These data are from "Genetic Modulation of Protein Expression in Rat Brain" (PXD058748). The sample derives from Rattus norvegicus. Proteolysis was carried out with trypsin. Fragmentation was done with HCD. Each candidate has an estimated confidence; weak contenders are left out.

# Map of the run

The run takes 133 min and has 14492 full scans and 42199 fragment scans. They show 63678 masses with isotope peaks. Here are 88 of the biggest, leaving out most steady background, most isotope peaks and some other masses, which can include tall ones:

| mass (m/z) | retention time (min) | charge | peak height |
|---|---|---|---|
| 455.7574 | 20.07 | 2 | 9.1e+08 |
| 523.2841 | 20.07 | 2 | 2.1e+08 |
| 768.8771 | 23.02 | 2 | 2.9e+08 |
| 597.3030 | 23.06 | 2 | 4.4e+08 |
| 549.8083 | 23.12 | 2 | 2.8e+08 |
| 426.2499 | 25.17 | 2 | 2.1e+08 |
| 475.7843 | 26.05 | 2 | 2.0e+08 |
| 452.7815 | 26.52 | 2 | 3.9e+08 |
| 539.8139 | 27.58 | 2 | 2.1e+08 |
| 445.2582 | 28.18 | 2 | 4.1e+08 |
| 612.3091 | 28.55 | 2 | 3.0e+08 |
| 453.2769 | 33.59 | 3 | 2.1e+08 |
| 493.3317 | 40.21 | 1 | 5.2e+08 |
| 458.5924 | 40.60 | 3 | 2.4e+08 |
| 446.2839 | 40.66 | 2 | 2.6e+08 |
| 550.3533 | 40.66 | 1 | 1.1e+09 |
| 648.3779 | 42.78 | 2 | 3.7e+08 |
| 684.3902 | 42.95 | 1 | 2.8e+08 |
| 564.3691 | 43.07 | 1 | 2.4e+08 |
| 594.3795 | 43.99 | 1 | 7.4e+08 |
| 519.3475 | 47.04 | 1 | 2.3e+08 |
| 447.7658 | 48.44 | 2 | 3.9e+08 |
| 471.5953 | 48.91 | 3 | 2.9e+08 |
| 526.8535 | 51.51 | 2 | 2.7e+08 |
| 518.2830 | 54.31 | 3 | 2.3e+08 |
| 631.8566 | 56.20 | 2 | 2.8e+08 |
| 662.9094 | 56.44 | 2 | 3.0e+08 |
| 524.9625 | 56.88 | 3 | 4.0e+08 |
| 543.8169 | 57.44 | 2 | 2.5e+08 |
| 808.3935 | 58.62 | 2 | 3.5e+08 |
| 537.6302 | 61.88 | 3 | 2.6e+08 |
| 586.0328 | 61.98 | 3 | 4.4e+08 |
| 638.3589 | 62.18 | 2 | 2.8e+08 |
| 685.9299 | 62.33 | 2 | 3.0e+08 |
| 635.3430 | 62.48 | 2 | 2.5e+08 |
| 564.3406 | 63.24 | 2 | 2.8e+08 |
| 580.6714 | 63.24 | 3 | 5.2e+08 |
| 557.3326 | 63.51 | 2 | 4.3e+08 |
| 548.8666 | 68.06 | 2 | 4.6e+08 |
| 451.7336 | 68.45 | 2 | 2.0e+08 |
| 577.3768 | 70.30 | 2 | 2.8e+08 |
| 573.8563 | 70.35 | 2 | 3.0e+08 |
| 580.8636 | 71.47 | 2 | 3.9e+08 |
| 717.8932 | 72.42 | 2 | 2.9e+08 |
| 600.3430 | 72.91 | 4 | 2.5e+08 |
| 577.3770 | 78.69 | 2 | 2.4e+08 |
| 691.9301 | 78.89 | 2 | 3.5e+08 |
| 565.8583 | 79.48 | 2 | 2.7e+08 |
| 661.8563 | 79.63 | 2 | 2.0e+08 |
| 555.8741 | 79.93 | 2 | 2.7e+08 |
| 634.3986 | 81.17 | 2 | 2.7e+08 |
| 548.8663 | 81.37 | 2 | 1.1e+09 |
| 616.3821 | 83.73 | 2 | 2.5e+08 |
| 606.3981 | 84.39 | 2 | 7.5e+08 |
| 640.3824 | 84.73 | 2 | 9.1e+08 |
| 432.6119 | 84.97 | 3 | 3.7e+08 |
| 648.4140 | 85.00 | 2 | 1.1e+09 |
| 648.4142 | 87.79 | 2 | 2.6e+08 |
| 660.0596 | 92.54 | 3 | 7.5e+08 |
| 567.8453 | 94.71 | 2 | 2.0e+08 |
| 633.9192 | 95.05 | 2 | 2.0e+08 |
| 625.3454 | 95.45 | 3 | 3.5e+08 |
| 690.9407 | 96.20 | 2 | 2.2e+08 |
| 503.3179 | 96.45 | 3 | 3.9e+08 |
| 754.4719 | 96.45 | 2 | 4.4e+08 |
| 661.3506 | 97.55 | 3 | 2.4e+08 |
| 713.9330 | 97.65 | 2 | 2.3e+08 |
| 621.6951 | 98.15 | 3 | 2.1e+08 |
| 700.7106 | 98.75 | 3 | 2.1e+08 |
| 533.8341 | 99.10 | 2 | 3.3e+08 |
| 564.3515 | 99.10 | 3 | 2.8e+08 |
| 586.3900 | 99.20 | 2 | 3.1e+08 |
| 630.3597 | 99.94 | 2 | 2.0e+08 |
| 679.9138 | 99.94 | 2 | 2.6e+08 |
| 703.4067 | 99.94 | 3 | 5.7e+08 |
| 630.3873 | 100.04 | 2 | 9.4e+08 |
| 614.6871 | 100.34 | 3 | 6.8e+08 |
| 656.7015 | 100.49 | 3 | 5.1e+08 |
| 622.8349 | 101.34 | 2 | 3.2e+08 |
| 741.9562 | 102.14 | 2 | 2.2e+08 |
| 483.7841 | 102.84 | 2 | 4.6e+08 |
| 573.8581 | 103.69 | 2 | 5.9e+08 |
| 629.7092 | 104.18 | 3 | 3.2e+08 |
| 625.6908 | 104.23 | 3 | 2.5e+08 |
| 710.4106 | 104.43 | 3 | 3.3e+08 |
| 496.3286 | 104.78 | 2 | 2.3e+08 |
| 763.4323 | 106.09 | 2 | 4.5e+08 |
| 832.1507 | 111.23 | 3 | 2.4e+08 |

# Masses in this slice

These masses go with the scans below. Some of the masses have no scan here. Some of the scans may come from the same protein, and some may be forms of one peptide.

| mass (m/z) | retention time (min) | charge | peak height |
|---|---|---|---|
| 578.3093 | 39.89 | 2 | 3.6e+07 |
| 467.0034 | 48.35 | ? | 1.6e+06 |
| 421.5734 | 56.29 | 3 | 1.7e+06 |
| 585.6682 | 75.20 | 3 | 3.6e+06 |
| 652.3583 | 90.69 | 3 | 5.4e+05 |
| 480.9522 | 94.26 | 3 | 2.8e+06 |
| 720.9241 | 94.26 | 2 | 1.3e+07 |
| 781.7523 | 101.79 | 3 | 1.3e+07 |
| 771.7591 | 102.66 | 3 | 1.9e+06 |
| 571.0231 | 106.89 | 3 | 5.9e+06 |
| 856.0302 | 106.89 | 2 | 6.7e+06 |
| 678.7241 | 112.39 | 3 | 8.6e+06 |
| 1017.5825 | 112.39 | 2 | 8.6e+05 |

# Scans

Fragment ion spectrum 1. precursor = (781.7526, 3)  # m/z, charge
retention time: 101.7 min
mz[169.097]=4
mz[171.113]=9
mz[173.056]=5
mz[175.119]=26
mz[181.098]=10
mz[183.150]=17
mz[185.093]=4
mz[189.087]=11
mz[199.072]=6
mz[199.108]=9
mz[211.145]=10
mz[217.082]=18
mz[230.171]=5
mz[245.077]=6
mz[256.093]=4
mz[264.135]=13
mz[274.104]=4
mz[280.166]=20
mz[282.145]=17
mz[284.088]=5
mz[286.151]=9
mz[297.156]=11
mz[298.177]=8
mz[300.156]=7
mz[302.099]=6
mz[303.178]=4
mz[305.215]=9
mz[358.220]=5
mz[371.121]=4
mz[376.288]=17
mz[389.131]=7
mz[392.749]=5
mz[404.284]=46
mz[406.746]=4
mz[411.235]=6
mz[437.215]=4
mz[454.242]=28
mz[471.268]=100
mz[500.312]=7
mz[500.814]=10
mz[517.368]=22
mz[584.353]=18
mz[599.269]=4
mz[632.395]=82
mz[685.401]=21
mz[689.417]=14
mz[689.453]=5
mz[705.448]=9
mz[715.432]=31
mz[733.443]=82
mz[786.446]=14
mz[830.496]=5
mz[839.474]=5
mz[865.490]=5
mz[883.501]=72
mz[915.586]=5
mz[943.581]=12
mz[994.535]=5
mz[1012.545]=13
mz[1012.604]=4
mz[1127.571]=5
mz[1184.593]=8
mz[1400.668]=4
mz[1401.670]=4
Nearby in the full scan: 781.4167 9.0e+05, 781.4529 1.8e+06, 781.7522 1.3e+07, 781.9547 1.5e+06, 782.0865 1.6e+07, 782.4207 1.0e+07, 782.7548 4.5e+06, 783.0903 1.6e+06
Proposed peptide: (tmtpro)-VLDTPLSEGDEPTTLPAQR
Confidence in the match: 0.99
Next best: n/a
Fragment annotation:
mz[169.097]=4 = int PA
mz[171.113]=9 = int TP-CO
mz[173.056]=5 = int GD
mz[175.119]=26 = y1
mz[181.098]=10 = int TP-H2O
mz[183.150]=17 = int PL-CO
mz[185.093]=4 = none
mz[189.087]=11 = int DT-CO
mz[199.072]=6 = int DT-H2O
mz[199.108]=9 = int TP
mz[211.145]=10 = int PL
mz[217.082]=18 = int DT
mz[230.171]=5 = none
mz[245.077]=6 = int DE
mz[256.093]=4 = int SEG-H2O
mz[264.135]=13 = none
mz[274.104]=4 = int SEG
mz[280.166]=20 = int PLS-H2O
mz[282.145]=17 = int PTT-H2O
mz[284.088]=5 = int EGD-H2O
mz[286.151]=9 = y2-NH3
mz[297.156]=11 = int PAQ
mz[298.177]=8 = int PLS
mz[300.156]=7 = int PTT
mz[302.099]=6 = int EGD
mz[303.178]=4 = y2
mz[305.215]=9 = cleaved tag
mz[358.220]=5 = none
mz[371.121]=4 = none
mz[376.288]=17 = a1
mz[389.131]=7 = int SEGD
mz[392.749]=5 = none
mz[404.284]=46 = b1
mz[406.746]=4 = none
mz[411.235]=6 = none
mz[437.215]=4 = none
mz[454.242]=28 = y4-NH3
mz[471.268]=100 = y4
mz[500.312]=7 = none
mz[500.814]=10 = none
mz[517.368]=22 = b2
mz[584.353]=18 = y5
mz[599.269]=4 = int PLSEGD
mz[632.395]=82 = b3
mz[685.401]=21 = y6
mz[689.417]=14 = none
mz[689.453]=5 = none
mz[705.448]=9 = a4
mz[715.432]=31 = b4-H2O
mz[733.443]=82 = b4
mz[786.446]=14 = y7
mz[830.496]=5 = b5
mz[839.474]=5 = none
mz[865.490]=5 = y8-H2O
mz[883.501]=72 = y8
mz[915.586]=5 = a6
mz[943.581]=12 = b6
mz[994.535]=5 = y9-H2O
mz[1012.545]=13 = y9
mz[1012.604]=4 = b7-H2O
mz[1127.571]=5 = y10
mz[1184.593]=8 = y11
mz[1400.668]=4 = y13
mz[1401.670]=4 = y13 isotope

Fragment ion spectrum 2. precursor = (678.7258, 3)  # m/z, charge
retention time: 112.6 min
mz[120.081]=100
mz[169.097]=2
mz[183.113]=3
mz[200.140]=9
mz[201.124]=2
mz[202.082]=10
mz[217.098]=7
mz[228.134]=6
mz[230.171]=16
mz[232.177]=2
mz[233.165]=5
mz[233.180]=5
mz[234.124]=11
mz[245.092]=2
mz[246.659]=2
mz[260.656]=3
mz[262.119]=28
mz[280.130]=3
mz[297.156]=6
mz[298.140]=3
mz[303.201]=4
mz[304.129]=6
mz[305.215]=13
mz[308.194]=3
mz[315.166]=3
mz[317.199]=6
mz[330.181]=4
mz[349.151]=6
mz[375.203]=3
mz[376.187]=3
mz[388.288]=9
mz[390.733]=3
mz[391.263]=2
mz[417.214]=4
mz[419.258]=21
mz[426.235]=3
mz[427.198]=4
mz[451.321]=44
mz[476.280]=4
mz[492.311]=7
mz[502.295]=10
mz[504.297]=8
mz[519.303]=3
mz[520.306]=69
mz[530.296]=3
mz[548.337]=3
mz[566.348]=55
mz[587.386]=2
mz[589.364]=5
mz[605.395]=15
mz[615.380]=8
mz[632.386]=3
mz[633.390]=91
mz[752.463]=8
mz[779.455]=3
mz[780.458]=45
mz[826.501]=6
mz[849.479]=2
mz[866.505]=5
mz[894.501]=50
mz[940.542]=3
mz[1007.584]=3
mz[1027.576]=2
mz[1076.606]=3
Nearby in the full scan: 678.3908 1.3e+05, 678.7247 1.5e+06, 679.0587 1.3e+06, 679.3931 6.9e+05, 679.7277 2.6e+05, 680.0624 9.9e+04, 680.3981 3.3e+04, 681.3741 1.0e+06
Proposed peptide: (tmtpro)-NTLFNLSNFLDK(tmtpro)
Confidence in the match: 0.99
Next best: n/a
Fragment annotation:
mz[120.081]=100 = imm(F)
mz[169.097]=2 = none
mz[183.113]=3 = int LS-H2O
mz[200.140]=9 = int NL-CO
mz[201.124]=2 = int LS
mz[202.082]=10 = int SN
mz[217.098]=7 = none
mz[228.134]=6 = int NL
mz[230.171]=16 = none
mz[232.177]=2 = none
mz[233.165]=5 = none
mz[233.180]=5 = none
mz[234.124]=11 = int FN-CO
mz[245.092]=2 = none
mz[246.659]=2 = none
mz[260.656]=3 = none
mz[262.119]=28 = int FN
mz[280.130]=3 = none
mz[297.156]=6 = int NLS-H2O
mz[298.140]=3 = none
mz[303.201]=4 = none
mz[304.129]=6 = none
mz[305.215]=13 = cleaved tag
mz[308.194]=3 = none
mz[315.166]=3 = int NLS
mz[317.199]=6 = none
mz[330.181]=4 = none
mz[349.151]=6 = int SNF
mz[375.203]=3 = int LFN
mz[376.187]=3 = int FLD
mz[388.288]=9 = none
mz[390.733]=3 = none
mz[391.263]=2 = a1
mz[417.214]=4 = none
mz[419.258]=21 = b1
mz[426.235]=3 = none
mz[427.198]=4 = none
mz[451.321]=44 = y1
mz[476.280]=4 = none
mz[492.311]=7 = a2
mz[502.295]=10 = b2-H2O
mz[504.297]=8 = none
mz[519.303]=3 = none
mz[520.306]=69 = b2
mz[530.296]=3 = none
mz[548.337]=3 = y2-H2O
mz[566.348]=55 = y2
mz[587.386]=2 = none
mz[589.364]=5 = none
mz[605.395]=15 = a3
mz[615.380]=8 = b3-H2O
mz[632.386]=3 = none
mz[633.390]=91 = b3
mz[752.463]=8 = a4
mz[779.455]=3 = none
mz[780.458]=45 = b4
mz[826.501]=6 = y4
mz[849.479]=2 = none
mz[866.505]=5 = a5
mz[894.501]=50 = b5
mz[940.542]=3 = y5
mz[1007.584]=3 = b6
mz[1027.576]=2 = y6
mz[1076.606]=3 = b7-H2O

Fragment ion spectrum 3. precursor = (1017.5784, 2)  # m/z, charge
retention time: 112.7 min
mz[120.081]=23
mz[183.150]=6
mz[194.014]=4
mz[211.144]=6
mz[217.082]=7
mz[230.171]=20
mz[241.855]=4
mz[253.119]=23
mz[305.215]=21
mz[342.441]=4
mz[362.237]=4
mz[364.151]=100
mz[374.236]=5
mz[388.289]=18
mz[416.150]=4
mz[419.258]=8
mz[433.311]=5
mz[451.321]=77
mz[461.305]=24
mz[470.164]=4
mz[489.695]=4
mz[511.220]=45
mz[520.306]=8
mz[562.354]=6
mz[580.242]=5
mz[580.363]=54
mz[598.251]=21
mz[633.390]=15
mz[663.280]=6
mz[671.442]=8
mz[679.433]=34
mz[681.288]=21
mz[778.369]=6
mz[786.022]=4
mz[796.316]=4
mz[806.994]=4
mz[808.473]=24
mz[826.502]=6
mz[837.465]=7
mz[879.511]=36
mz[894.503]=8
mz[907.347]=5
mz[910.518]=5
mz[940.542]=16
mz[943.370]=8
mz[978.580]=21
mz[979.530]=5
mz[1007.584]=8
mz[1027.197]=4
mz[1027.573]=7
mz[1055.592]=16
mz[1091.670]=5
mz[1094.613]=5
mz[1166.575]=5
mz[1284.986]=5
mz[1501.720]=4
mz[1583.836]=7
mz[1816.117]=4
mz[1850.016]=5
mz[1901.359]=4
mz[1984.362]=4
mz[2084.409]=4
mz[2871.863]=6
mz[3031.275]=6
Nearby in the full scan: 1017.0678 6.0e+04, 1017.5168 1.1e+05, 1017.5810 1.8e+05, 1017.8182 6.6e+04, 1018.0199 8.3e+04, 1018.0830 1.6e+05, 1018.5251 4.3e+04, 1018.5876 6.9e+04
Same neutral mass as scan 2, in a different charge state and at about the same time. Shared peaks include scan 2's b2, b3, b5, b6, y1, y4, y5 and y6.
Proposed peptide: (tmtpro)-NTLFNLSNFLDK(tmtpro)
Confidence in the match: 0.99
Next best: n/a
Fragment annotation:
mz[120.081]=23 = imm(F)
mz[183.150]=6 = none
mz[194.014]=4 = none
mz[211.144]=6 = none
mz[217.082]=7 = none
mz[230.171]=20 = none
mz[241.855]=4 = none
mz[253.119]=23 = none
mz[305.215]=21 = cleaved tag
mz[342.441]=4 = none
mz[362.237]=4 = none
mz[364.151]=100 = none
mz[374.236]=5 = none
mz[388.289]=18 = none
mz[416.150]=4 = none
mz[419.258]=8 = b1
mz[433.311]=5 = y1-H2O
mz[451.321]=77 = y1
mz[461.305]=24 = none
mz[470.164]=4 = none
mz[489.695]=4 = none
mz[511.220]=45 = none
mz[520.306]=8 = b2
mz[562.354]=6 = none
mz[580.242]=5 = none
mz[580.363]=54 = none
mz[598.251]=21 = none
mz[633.390]=15 = b3
mz[663.280]=6 = none
mz[671.442]=8 = none
mz[679.433]=34 = y3
mz[681.288]=21 = none
mz[778.369]=6 = none
mz[786.022]=4 = none
mz[796.316]=4 = none
mz[806.994]=4 = none
mz[808.473]=24 = none
mz[826.502]=6 = y4
mz[837.465]=7 = none
mz[879.511]=36 = none
mz[894.503]=8 = b5
mz[907.347]=5 = none
mz[910.518]=5 = none
mz[940.542]=16 = y5
mz[943.370]=8 = none
mz[978.580]=21 = none
mz[979.530]=5 = none
mz[1007.584]=8 = b6
mz[1027.197]=4 = none
mz[1027.573]=7 = y6
mz[1055.592]=16 = none
mz[1091.670]=5 = none
mz[1094.613]=5 = b7
mz[1166.575]=5 = none
mz[1284.986]=5 = none
mz[1501.720]=4 = none
mz[1583.836]=7 = b11
mz[1816.117]=4 = none
mz[1850.016]=5 = none
mz[1901.359]=4 = none
mz[1984.362]=4 = none
mz[2084.409]=4 = none
mz[2871.863]=6 = none
mz[3031.275]=6 = none

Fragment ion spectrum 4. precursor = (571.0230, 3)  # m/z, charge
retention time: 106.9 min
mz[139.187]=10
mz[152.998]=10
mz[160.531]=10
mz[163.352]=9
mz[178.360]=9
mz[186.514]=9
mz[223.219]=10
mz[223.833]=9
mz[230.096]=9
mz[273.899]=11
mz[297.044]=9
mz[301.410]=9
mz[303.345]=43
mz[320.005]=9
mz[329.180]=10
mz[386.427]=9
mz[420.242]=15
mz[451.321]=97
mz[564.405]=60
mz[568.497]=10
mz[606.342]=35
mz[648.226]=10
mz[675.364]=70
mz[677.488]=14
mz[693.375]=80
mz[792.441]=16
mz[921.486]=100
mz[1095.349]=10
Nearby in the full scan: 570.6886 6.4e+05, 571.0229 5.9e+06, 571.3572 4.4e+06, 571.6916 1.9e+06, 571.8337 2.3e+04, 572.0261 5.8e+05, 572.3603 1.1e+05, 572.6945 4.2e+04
Proposed peptide: (tmtpro)-DVSSVELLLK(tmtpro)
Confidence in the match: 0.99
Next best: n/a
Fragment annotation:
mz[139.187]=10 = none
mz[152.998]=10 = none
mz[160.531]=10 = none
mz[163.352]=9 = none
mz[178.360]=9 = none
mz[186.514]=9 = none
mz[223.219]=10 = none
mz[223.833]=9 = none
mz[230.096]=9 = none
mz[273.899]=11 = none
mz[297.044]=9 = none
mz[301.410]=9 = none
mz[303.345]=43 = none
mz[320.005]=9 = none
mz[329.180]=10 = none
mz[386.427]=9 = none
mz[420.242]=15 = b1
mz[451.321]=97 = y1
mz[564.405]=60 = y2
mz[568.497]=10 = none
mz[606.342]=35 = b3
mz[648.226]=10 = none
mz[675.364]=70 = b4-H2O
mz[677.488]=14 = y3
mz[693.375]=80 = b4
mz[792.441]=16 = b5
mz[921.486]=100 = b6
mz[1095.349]=10 = none

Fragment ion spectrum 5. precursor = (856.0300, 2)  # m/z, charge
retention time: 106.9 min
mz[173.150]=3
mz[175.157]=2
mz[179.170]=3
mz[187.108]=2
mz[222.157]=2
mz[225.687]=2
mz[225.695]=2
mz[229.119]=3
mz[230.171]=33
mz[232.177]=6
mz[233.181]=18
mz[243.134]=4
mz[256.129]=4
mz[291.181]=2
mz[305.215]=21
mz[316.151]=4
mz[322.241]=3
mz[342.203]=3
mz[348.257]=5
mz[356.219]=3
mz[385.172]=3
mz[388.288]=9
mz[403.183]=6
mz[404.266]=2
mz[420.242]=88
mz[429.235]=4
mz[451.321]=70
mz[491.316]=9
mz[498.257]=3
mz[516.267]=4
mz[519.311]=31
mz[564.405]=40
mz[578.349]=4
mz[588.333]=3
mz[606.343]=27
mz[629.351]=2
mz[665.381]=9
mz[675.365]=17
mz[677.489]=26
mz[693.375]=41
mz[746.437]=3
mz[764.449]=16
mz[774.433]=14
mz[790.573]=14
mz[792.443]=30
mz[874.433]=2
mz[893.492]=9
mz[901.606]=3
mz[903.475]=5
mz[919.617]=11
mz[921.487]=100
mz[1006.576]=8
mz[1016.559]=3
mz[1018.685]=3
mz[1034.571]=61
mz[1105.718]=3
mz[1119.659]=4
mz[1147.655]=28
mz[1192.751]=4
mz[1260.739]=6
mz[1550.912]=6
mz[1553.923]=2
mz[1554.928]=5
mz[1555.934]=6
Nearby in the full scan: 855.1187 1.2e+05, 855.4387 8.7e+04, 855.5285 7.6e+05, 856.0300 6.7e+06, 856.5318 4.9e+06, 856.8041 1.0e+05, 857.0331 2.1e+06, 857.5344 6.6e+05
The same neutral mass as scan 4, at another charge and at about the same time. Recurring here: that scan's b1, b3, b4, b5, b6, y1, y2 and y3.
Proposed peptide: (tmtpro)-DVSSVELLLK(tmtpro)
Confidence in the match: 0.99
Next best: n/a
Fragment annotation:
mz[173.150]=3 = none
mz[175.157]=2 = none
mz[179.170]=3 = none
mz[187.108]=2 = int VS
mz[222.157]=2 = none
mz[225.687]=2 = none
mz[225.695]=2 = none
mz[229.119]=3 = int VE
mz[230.171]=33 = none
mz[232.177]=6 = none
mz[233.181]=18 = none
mz[243.134]=4 = int EL
mz[256.129]=4 = none
mz[291.181]=2 = none
mz[305.215]=21 = cleaved tag
mz[316.151]=4 = int SVE
mz[322.241]=3 = none
mz[342.203]=3 = int VEL
mz[348.257]=5 = none
mz[356.219]=3 = int ELL
mz[385.172]=3 = none
mz[388.288]=9 = none
mz[403.183]=6 = int SSVE
mz[404.266]=2 = none
mz[420.242]=88 = b1
mz[429.235]=4 = int SVEL
mz[451.321]=70 = y1
mz[491.316]=9 = a2
mz[498.257]=3 = none
mz[516.267]=4 = none
mz[519.311]=31 = b2
mz[564.405]=40 = y2
mz[578.349]=4 = a3
mz[588.333]=3 = b3-H2O
mz[606.343]=27 = b3
mz[629.351]=2 = none
mz[665.381]=9 = a4
mz[675.365]=17 = b4-H2O
mz[677.489]=26 = y3
mz[693.375]=41 = b4
mz[746.437]=3 = none
mz[764.449]=16 = a5
mz[774.433]=14 = b5-H2O
mz[790.573]=14 = y4
mz[792.443]=30 = b5
mz[874.433]=2 = none
mz[893.492]=9 = a6
mz[901.606]=3 = y5-H2O
mz[903.475]=5 = b6-H2O
mz[919.617]=11 = y5
mz[921.487]=100 = b6
mz[1006.576]=8 = a7
mz[1016.559]=3 = b7-H2O
mz[1018.685]=3 = y6
mz[1034.571]=61 = b7
mz[1105.718]=3 = y7
mz[1119.659]=4 = a8
mz[1147.655]=28 = b8
mz[1192.751]=4 = y8
mz[1260.739]=6 = b9
mz[1550.912]=6 = none
mz[1553.923]=2 = none
mz[1554.928]=5 = none
mz[1555.934]=6 = none

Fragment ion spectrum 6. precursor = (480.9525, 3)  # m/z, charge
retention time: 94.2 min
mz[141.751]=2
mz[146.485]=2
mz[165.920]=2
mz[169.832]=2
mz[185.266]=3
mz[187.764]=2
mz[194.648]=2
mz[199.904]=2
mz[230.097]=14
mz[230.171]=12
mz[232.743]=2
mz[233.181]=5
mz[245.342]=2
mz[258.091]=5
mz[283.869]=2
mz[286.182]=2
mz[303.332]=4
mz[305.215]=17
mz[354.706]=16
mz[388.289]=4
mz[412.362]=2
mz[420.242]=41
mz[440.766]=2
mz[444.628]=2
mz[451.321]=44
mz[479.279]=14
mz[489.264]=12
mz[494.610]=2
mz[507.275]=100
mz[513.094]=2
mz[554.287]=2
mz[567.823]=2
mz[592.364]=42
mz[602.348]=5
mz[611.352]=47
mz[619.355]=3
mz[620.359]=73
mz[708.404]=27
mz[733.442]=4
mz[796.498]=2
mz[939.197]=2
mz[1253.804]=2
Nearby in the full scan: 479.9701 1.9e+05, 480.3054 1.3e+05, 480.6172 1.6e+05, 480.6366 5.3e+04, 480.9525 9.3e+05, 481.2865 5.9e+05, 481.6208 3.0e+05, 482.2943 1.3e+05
Proposed peptide: (tmtpro)-DSLIPC(cam)K(tmtpro)
Confidence in the match: 0.98
Next best: n/a
Fragment annotation:
mz[141.751]=2 = none
mz[146.485]=2 = none
mz[165.920]=2 = none
mz[169.832]=2 = none
mz[185.266]=3 = none
mz[187.764]=2 = none
mz[194.648]=2 = none
mz[199.904]=2 = none
mz[230.097]=14 = int PC(cam)-CO
mz[230.171]=12 = none
mz[232.743]=2 = none
mz[233.181]=5 = none
mz[245.342]=2 = none
mz[258.091]=5 = int PC(cam)
mz[283.869]=2 = none
mz[286.182]=2 = none
mz[303.332]=4 = none
mz[305.215]=17 = cleaved tag
mz[354.706]=16 = y3++
mz[388.289]=4 = none
mz[412.362]=2 = none
mz[420.242]=41 = b1
mz[440.766]=2 = none
mz[444.628]=2 = none
mz[451.321]=44 = y1
mz[479.279]=14 = a2
mz[489.264]=12 = b2-H2O
mz[494.610]=2 = none
mz[507.275]=100 = b2
mz[513.094]=2 = none
mz[554.287]=2 = none
mz[567.823]=2 = none
mz[592.364]=42 = a3
mz[602.348]=5 = b3-H2O
mz[611.352]=47 = y2
mz[619.355]=3 = none
mz[620.359]=73 = b3
mz[708.404]=27 = y3
mz[733.442]=4 = b4
mz[796.498]=2 = none
mz[939.197]=2 = none
mz[1253.804]=2 = none

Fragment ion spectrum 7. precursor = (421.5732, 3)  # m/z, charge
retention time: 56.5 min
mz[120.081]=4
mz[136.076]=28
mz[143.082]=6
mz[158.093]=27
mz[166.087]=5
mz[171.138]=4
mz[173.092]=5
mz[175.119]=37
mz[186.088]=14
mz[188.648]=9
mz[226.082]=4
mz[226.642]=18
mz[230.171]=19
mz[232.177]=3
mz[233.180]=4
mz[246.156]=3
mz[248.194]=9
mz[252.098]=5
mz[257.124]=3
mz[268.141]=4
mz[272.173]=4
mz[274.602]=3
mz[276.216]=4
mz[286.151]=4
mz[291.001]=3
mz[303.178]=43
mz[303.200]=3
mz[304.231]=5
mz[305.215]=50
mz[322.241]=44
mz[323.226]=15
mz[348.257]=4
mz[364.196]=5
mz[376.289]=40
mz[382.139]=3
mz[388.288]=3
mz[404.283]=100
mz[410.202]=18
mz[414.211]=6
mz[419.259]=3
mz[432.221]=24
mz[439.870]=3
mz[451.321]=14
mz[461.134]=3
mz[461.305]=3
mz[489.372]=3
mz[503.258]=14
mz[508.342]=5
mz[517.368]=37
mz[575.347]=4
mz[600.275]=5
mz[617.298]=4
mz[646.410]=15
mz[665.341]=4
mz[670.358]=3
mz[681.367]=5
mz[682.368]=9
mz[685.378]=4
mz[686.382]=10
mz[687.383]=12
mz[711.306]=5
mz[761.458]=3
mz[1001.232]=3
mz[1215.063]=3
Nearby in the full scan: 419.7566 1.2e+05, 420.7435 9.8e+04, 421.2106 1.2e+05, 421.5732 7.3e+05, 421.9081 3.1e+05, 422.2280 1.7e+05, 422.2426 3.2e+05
Proposed peptide: (tmtpro)-VLENAEGAR
Confidence in the match: 0.99
Next best: n/a
Fragment annotation:
mz[120.081]=4 = none
mz[136.076]=28 = none
mz[143.082]=6 = none
mz[158.093]=27 = y1-NH3
mz[166.087]=5 = none
mz[171.138]=4 = none
mz[173.092]=5 = none
mz[175.119]=37 = y1
mz[186.088]=14 = int NA
mz[188.648]=9 = none
mz[226.082]=4 = none
mz[226.642]=18 = none
mz[230.171]=19 = none
mz[232.177]=3 = none
mz[233.180]=4 = none
mz[246.156]=3 = y2
mz[248.194]=9 = none
mz[252.098]=5 = none
mz[257.124]=3 = none
mz[268.141]=4 = none
mz[272.173]=4 = none
mz[274.602]=3 = none
mz[276.216]=4 = none
mz[286.151]=4 = y3-NH3
mz[291.001]=3 = none
mz[303.178]=43 = y3
mz[303.200]=3 = none
mz[304.231]=5 = none
mz[305.215]=50 = cleaved tag
mz[322.241]=44 = none
mz[323.226]=15 = none
mz[348.257]=4 = none
mz[364.196]=5 = none
mz[376.289]=40 = a1
mz[382.139]=3 = none
mz[388.288]=3 = none
mz[404.283]=100 = b1
mz[410.202]=18 = none
mz[414.211]=6 = y4-H2O
mz[419.259]=3 = none
mz[432.221]=24 = y4
mz[439.870]=3 = none
mz[451.321]=14 = none
mz[461.134]=3 = none
mz[461.305]=3 = none
mz[489.372]=3 = a2
mz[503.258]=14 = y5
mz[508.342]=5 = none
mz[517.368]=37 = b2
mz[575.347]=4 = none
mz[600.275]=5 = y6-NH3
mz[617.298]=4 = y6
mz[646.410]=15 = b3
mz[665.341]=4 = none
mz[670.358]=3 = none
mz[681.367]=5 = none
mz[682.368]=9 = none
mz[685.378]=4 = none
mz[686.382]=10 = none
mz[687.383]=12 = none
mz[711.306]=5 = none
mz[761.458]=3 = none
mz[1001.232]=3 = none
mz[1215.063]=3 = none

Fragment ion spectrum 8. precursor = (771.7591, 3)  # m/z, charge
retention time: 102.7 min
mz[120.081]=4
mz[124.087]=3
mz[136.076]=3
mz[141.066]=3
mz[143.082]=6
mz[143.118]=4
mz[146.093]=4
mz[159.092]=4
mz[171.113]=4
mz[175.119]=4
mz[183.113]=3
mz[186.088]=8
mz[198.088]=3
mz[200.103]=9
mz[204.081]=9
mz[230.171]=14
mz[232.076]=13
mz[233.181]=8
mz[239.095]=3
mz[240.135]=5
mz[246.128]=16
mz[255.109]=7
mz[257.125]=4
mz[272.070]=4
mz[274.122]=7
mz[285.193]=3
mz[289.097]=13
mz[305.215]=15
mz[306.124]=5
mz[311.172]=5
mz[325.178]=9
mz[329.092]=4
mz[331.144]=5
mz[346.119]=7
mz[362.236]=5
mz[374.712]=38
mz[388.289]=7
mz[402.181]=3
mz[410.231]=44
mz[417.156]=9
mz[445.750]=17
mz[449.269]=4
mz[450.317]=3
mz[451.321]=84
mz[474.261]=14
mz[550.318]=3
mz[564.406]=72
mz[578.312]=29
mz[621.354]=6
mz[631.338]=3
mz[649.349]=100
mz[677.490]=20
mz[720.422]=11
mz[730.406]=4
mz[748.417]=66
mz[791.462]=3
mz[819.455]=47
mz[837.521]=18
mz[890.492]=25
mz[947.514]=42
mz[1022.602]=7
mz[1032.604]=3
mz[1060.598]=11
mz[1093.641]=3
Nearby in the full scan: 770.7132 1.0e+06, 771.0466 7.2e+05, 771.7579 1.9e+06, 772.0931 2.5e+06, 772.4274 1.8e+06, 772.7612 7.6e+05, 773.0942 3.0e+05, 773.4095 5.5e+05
Proposed peptide: (tmtpro)-GSEAVAAGLC(cam)AGQC(cam)ILK(tmtpro)
Confidence in the match: 0.99
Next best: n/a
Fragment annotation:
mz[120.081]=4 = none
mz[124.087]=3 = none
mz[136.076]=3 = none
mz[141.066]=3 = none
mz[143.082]=6 = int AA
mz[143.118]=4 = int AV-CO
mz[146.093]=4 = none
mz[159.092]=4 = none
mz[171.113]=4 = int AV
mz[175.119]=4 = none
mz[183.113]=3 = none
mz[186.088]=8 = int GQ
mz[198.088]=3 = none
mz[200.103]=9 = int AAG
mz[204.081]=9 = int C(cam)A-CO
mz[230.171]=14 = none
mz[232.076]=13 = int C(cam)A
mz[233.181]=8 = none
mz[239.095]=3 = none
mz[240.135]=5 = none
mz[246.128]=16 = int LC(cam)-CO
mz[255.109]=7 = none
mz[257.125]=4 = int AGQ
mz[272.070]=4 = none
mz[274.122]=7 = int LC(cam)
mz[285.193]=3 = none
mz[289.097]=13 = int QC(cam)
mz[305.215]=15 = cleaved tag
mz[306.124]=5 = none
mz[311.172]=5 = none
mz[325.178]=9 = none
mz[329.092]=4 = none
mz[331.144]=5 = int GLC(cam)
mz[346.119]=7 = int GQC(cam)
mz[362.236]=5 = b1
mz[374.712]=38 = none
mz[388.289]=7 = none
mz[402.181]=3 = int QC(cam)I
mz[410.231]=44 = none
mz[417.156]=9 = int C(cam)AGQ
mz[445.750]=17 = none
mz[449.269]=4 = b2
mz[450.317]=3 = none
mz[451.321]=84 = y1
mz[474.261]=14 = none
mz[550.318]=3 = a3
mz[564.406]=72 = y2
mz[578.312]=29 = b3
mz[621.354]=6 = a4
mz[631.338]=3 = b4-H2O
mz[649.349]=100 = b4
mz[677.490]=20 = y3
mz[720.422]=11 = a5
mz[730.406]=4 = b5-H2O
mz[748.417]=66 = b5
mz[791.462]=3 = a6
mz[819.455]=47 = b6
mz[837.521]=18 = y4
mz[890.492]=25 = b7
mz[947.514]=42 = b8
mz[1022.602]=7 = y6
mz[1032.604]=3 = a9
mz[1060.598]=11 = b9
mz[1093.641]=3 = y7

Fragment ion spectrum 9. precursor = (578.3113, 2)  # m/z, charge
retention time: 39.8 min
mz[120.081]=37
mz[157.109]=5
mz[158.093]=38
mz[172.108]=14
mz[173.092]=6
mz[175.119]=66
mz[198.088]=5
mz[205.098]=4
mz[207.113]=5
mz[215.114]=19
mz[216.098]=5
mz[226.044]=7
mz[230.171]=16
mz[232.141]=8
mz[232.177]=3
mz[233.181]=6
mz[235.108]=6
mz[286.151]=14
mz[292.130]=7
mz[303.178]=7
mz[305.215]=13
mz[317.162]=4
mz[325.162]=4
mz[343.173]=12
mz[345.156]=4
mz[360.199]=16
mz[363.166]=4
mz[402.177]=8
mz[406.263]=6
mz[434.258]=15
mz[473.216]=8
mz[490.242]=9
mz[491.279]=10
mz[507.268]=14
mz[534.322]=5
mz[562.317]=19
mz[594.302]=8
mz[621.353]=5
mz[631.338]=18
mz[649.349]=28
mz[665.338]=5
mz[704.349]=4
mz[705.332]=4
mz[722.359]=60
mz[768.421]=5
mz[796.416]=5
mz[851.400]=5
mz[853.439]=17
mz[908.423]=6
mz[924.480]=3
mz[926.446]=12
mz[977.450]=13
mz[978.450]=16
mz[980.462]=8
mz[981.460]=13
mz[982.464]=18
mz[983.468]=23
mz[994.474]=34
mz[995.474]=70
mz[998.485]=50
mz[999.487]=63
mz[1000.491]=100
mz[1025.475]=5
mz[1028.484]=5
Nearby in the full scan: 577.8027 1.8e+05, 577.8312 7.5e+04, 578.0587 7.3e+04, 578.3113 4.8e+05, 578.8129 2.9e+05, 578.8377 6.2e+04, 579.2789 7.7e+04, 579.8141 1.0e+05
Proposed peptide: (tmtpro)-EGASFGAGR
Confidence in the match: 0.99
Next best: n/a
Fragment annotation:
mz[120.081]=37 = imm(F)
mz[157.109]=5 = y1-H2O
mz[158.093]=38 = y1-NH3
mz[172.108]=14 = none
mz[173.092]=6 = none
mz[175.119]=66 = y1
mz[198.088]=5 = int GAS-H2O
mz[205.098]=4 = int FG
mz[207.113]=5 = int SF-CO
mz[215.114]=19 = y2-NH3
mz[216.098]=5 = int GAS
mz[226.044]=7 = none
mz[230.171]=16 = none
mz[232.141]=8 = y2
mz[232.177]=3 = none
mz[233.181]=6 = none
mz[235.108]=6 = int SF
mz[286.151]=14 = y3-NH3
mz[292.130]=7 = int SFG
mz[303.178]=7 = y3
mz[305.215]=13 = cleaved tag
mz[317.162]=4 = none
mz[325.162]=4 = none
mz[343.173]=12 = y4-NH3
mz[345.156]=4 = none
mz[360.199]=16 = y4
mz[363.166]=4 = int GASF
mz[402.177]=8 = none
mz[406.263]=6 = a1
mz[434.258]=15 = b1
mz[473.216]=8 = none
mz[490.242]=9 = y5-NH3
mz[491.279]=10 = b2
mz[507.268]=14 = y5
mz[534.322]=5 = a3
mz[562.317]=19 = b3
mz[594.302]=8 = y6
mz[621.353]=5 = a4
mz[631.338]=18 = b4-H2O
mz[649.349]=28 = b4
mz[665.338]=5 = y7
mz[704.349]=4 = y8-H2O
mz[705.332]=4 = y8-NH3
mz[722.359]=60 = y8
mz[768.421]=5 = a5
mz[796.416]=5 = b5
mz[851.400]=5 = none
mz[853.439]=17 = b6
mz[908.423]=6 = none
mz[924.480]=3 = b7
mz[926.446]=12 = none
mz[977.450]=13 = none
mz[978.450]=16 = none
mz[980.462]=8 = none
mz[981.460]=13 = none
mz[982.464]=18 = none
mz[983.468]=23 = none
mz[994.474]=34 = none
mz[995.474]=70 = none
mz[998.485]=50 = none
mz[999.487]=63 = none
mz[1000.491]=100 = none
mz[1025.475]=5 = none
mz[1028.484]=5 = none

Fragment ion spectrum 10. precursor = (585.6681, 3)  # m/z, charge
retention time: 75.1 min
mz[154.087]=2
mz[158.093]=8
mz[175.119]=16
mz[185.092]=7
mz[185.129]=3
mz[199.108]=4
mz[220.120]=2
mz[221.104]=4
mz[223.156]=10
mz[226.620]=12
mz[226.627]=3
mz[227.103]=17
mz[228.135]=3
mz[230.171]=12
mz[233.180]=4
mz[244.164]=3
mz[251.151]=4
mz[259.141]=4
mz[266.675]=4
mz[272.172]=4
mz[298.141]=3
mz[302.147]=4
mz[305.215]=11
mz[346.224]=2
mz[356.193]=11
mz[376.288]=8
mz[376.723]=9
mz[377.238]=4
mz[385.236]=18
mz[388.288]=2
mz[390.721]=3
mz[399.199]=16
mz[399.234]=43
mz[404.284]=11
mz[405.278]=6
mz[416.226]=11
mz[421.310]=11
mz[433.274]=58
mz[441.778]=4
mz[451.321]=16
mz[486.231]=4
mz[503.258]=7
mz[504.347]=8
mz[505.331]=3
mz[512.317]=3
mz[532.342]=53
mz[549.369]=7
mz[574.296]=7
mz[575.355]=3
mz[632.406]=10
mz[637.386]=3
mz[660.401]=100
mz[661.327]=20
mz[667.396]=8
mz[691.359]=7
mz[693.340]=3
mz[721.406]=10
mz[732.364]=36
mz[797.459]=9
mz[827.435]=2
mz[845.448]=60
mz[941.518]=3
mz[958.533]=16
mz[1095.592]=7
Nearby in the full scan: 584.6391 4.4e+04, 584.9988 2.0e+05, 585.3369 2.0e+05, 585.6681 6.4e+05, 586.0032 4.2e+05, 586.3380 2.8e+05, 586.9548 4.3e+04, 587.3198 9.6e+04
Proposed peptide: (tmtpro)-QVQHILASASPSGR
Confidence in the match: 0.99
Next best: n/a
Fragment annotation:
mz[154.087]=2 = none
mz[158.093]=8 = y1-NH3
mz[175.119]=16 = y1
mz[185.092]=7 = int SP
mz[185.129]=3 = int LA
mz[199.108]=4 = none
mz[220.120]=2 = none
mz[221.104]=4 = none
mz[223.156]=10 = int HI-CO
mz[226.620]=12 = none
mz[226.627]=3 = none
mz[227.103]=17 = none
mz[228.135]=3 = int VQ
mz[230.171]=12 = none
mz[233.180]=4 = none
mz[244.164]=3 = none
mz[251.151]=4 = int HI
mz[259.141]=4 = none
mz[266.675]=4 = none
mz[272.172]=4 = none
mz[298.141]=3 = none
mz[302.147]=4 = y3-NH3
mz[305.215]=11 = cleaved tag
mz[346.224]=2 = none
mz[356.193]=11 = none
mz[376.288]=8 = none
mz[376.723]=9 = none
mz[377.238]=4 = none
mz[385.236]=18 = none
mz[388.288]=2 = none
mz[390.721]=3 = b4-NH3++
mz[399.199]=16 = y4-NH3
mz[399.234]=43 = b4++
mz[404.284]=11 = none
mz[405.278]=6 = a1
mz[416.226]=11 = y4
mz[421.310]=11 = none
mz[433.274]=58 = b1
mz[441.778]=4 = none
mz[451.321]=16 = none
mz[486.231]=4 = y5-NH3
mz[503.258]=7 = y5
mz[504.347]=8 = a2
mz[505.331]=3 = none
mz[512.317]=3 = b6++
mz[532.342]=53 = b2
mz[549.369]=7 = none
mz[574.296]=7 = y6
mz[575.355]=3 = none
mz[632.406]=10 = a3
mz[637.386]=3 = none
mz[660.401]=100 = b3
mz[661.327]=20 = y7
mz[667.396]=8 = none
mz[691.359]=7 = none
mz[693.340]=3 = none
mz[721.406]=10 = none
mz[732.364]=36 = y8
mz[797.459]=9 = b4
mz[827.435]=2 = y9-H2O
mz[845.448]=60 = y9
mz[941.518]=3 = none
mz[958.533]=16 = y10
mz[1095.592]=7 = y11

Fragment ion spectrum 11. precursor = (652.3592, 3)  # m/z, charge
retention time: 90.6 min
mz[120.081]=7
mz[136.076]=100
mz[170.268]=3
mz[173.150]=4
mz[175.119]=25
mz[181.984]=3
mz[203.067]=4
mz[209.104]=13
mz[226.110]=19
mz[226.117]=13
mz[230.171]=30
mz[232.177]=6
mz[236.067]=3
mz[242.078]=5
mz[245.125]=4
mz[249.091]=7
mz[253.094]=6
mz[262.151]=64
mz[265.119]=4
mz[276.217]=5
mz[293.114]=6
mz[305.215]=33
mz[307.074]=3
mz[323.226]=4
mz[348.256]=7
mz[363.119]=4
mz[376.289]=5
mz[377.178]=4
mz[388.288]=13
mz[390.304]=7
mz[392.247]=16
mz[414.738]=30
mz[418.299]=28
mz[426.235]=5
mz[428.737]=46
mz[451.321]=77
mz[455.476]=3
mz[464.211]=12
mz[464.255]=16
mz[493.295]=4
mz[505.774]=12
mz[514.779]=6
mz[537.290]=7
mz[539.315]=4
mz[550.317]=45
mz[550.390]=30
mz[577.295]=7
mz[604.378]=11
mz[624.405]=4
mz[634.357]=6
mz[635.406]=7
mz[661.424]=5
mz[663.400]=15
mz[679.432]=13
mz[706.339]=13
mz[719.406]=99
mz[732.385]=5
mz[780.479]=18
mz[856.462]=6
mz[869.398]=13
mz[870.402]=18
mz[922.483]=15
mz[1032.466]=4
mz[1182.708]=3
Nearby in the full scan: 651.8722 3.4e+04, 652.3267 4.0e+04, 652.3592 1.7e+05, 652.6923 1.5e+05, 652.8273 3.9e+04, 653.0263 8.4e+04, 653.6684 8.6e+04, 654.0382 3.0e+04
Proposed peptide: (tmtpro)-LWDHATM(ox)TEVK(tmtpro)
Confidence in the match: 0.99
Next best: n/a
Fragment annotation:
mz[120.081]=7 = none
mz[136.076]=100 = none
mz[170.268]=3 = none
mz[173.150]=4 = none
mz[175.119]=25 = none
mz[181.984]=3 = none
mz[203.067]=4 = none
mz[209.104]=13 = none
mz[226.110]=19 = none
mz[226.117]=13 = none
mz[230.171]=30 = none
mz[232.177]=6 = none
mz[236.067]=3 = none
mz[242.078]=5 = none
mz[245.125]=4 = none
mz[249.091]=7 = none
mz[253.094]=6 = none
mz[262.151]=64 = none
mz[265.119]=4 = none
mz[276.217]=5 = none
mz[293.114]=6 = none
mz[305.215]=33 = cleaved tag
mz[307.074]=3 = none
mz[323.226]=4 = none
mz[348.256]=7 = none
mz[363.119]=4 = none
mz[376.289]=5 = none
mz[377.178]=4 = none
mz[388.288]=13 = none
mz[390.304]=7 = a1
mz[392.247]=16 = none
mz[414.738]=30 = none
mz[418.299]=28 = b1
mz[426.235]=5 = none
mz[428.737]=46 = b4++
mz[451.321]=77 = y1
mz[455.476]=3 = none
mz[464.211]=12 = none
mz[464.255]=16 = b5++
mz[493.295]=4 = none
mz[505.774]=12 = b6-H2O++
mz[514.779]=6 = b6++
mz[537.290]=7 = none
mz[539.315]=4 = none
mz[550.317]=45 = none
mz[550.390]=30 = y2
mz[577.295]=7 = none
mz[604.378]=11 = b2
mz[624.405]=4 = none
mz[634.357]=6 = none
mz[635.406]=7 = none
mz[661.424]=5 = y3-H2O
mz[663.400]=15 = none
mz[679.432]=13 = y3
mz[706.339]=13 = none
mz[719.406]=99 = b3
mz[732.385]=5 = none
mz[780.479]=18 = y4
mz[856.462]=6 = b4
mz[869.398]=13 = none
mz[870.402]=18 = none
mz[922.483]=15 = none
mz[1032.466]=4 = none
mz[1182.708]=3 = none

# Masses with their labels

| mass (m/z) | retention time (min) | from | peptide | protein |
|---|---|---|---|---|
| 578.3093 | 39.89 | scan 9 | (tmtpro)-EGASFGAGR | Syngr3 |
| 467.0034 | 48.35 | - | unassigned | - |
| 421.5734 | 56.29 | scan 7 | (tmtpro)-VLENAEGAR | Hspa9 |
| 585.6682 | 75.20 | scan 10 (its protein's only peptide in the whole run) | (tmtpro)-QVQHILASASPSGR | Sec31a (rests on one peptide) |
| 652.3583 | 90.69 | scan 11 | (tmtpro)-LWDHATM(ox)TEVK(tmtpro) | Strap |
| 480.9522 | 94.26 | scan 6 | (tmtpro)-DSLIPC(cam)K(tmtpro) | Mpp2 |
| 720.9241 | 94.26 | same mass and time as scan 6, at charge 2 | (tmtpro)-DSLIPC(cam)K(tmtpro) | Mpp2 |
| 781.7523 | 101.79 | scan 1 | (tmtpro)-VLDTPLSEGDEPTTLPAQR | Spectrin beta chain (A6HCB4) |
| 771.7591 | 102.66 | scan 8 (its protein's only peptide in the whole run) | (tmtpro)-GSEAVAAGLC(cam)AGQC(cam)ILK(tmtpro) | Prex1 (rests on one peptide) |
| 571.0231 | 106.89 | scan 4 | (tmtpro)-DVSSVELLLK(tmtpro) | Spectrin beta chain (A6HCB4) |
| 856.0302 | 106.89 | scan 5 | (tmtpro)-DVSSVELLLK(tmtpro) | Spectrin beta chain (A6HCB4) |
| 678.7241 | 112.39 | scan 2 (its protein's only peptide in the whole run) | (tmtpro)-NTLFNLSNFLDK(tmtpro) | Picalm (or a close relative) (rests on one peptide) |
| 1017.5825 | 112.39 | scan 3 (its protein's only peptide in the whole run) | (tmtpro)-NTLFNLSNFLDK(tmtpro) | Picalm (or a close relative) (rests on one peptide) |

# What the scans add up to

- Scans 1, 4 and 5: 2 peptides of Spectrin beta chain (LOC314251, A6HCB4). These scans cover residues 1944-1953 and 2174-2192 of its 2347 residues.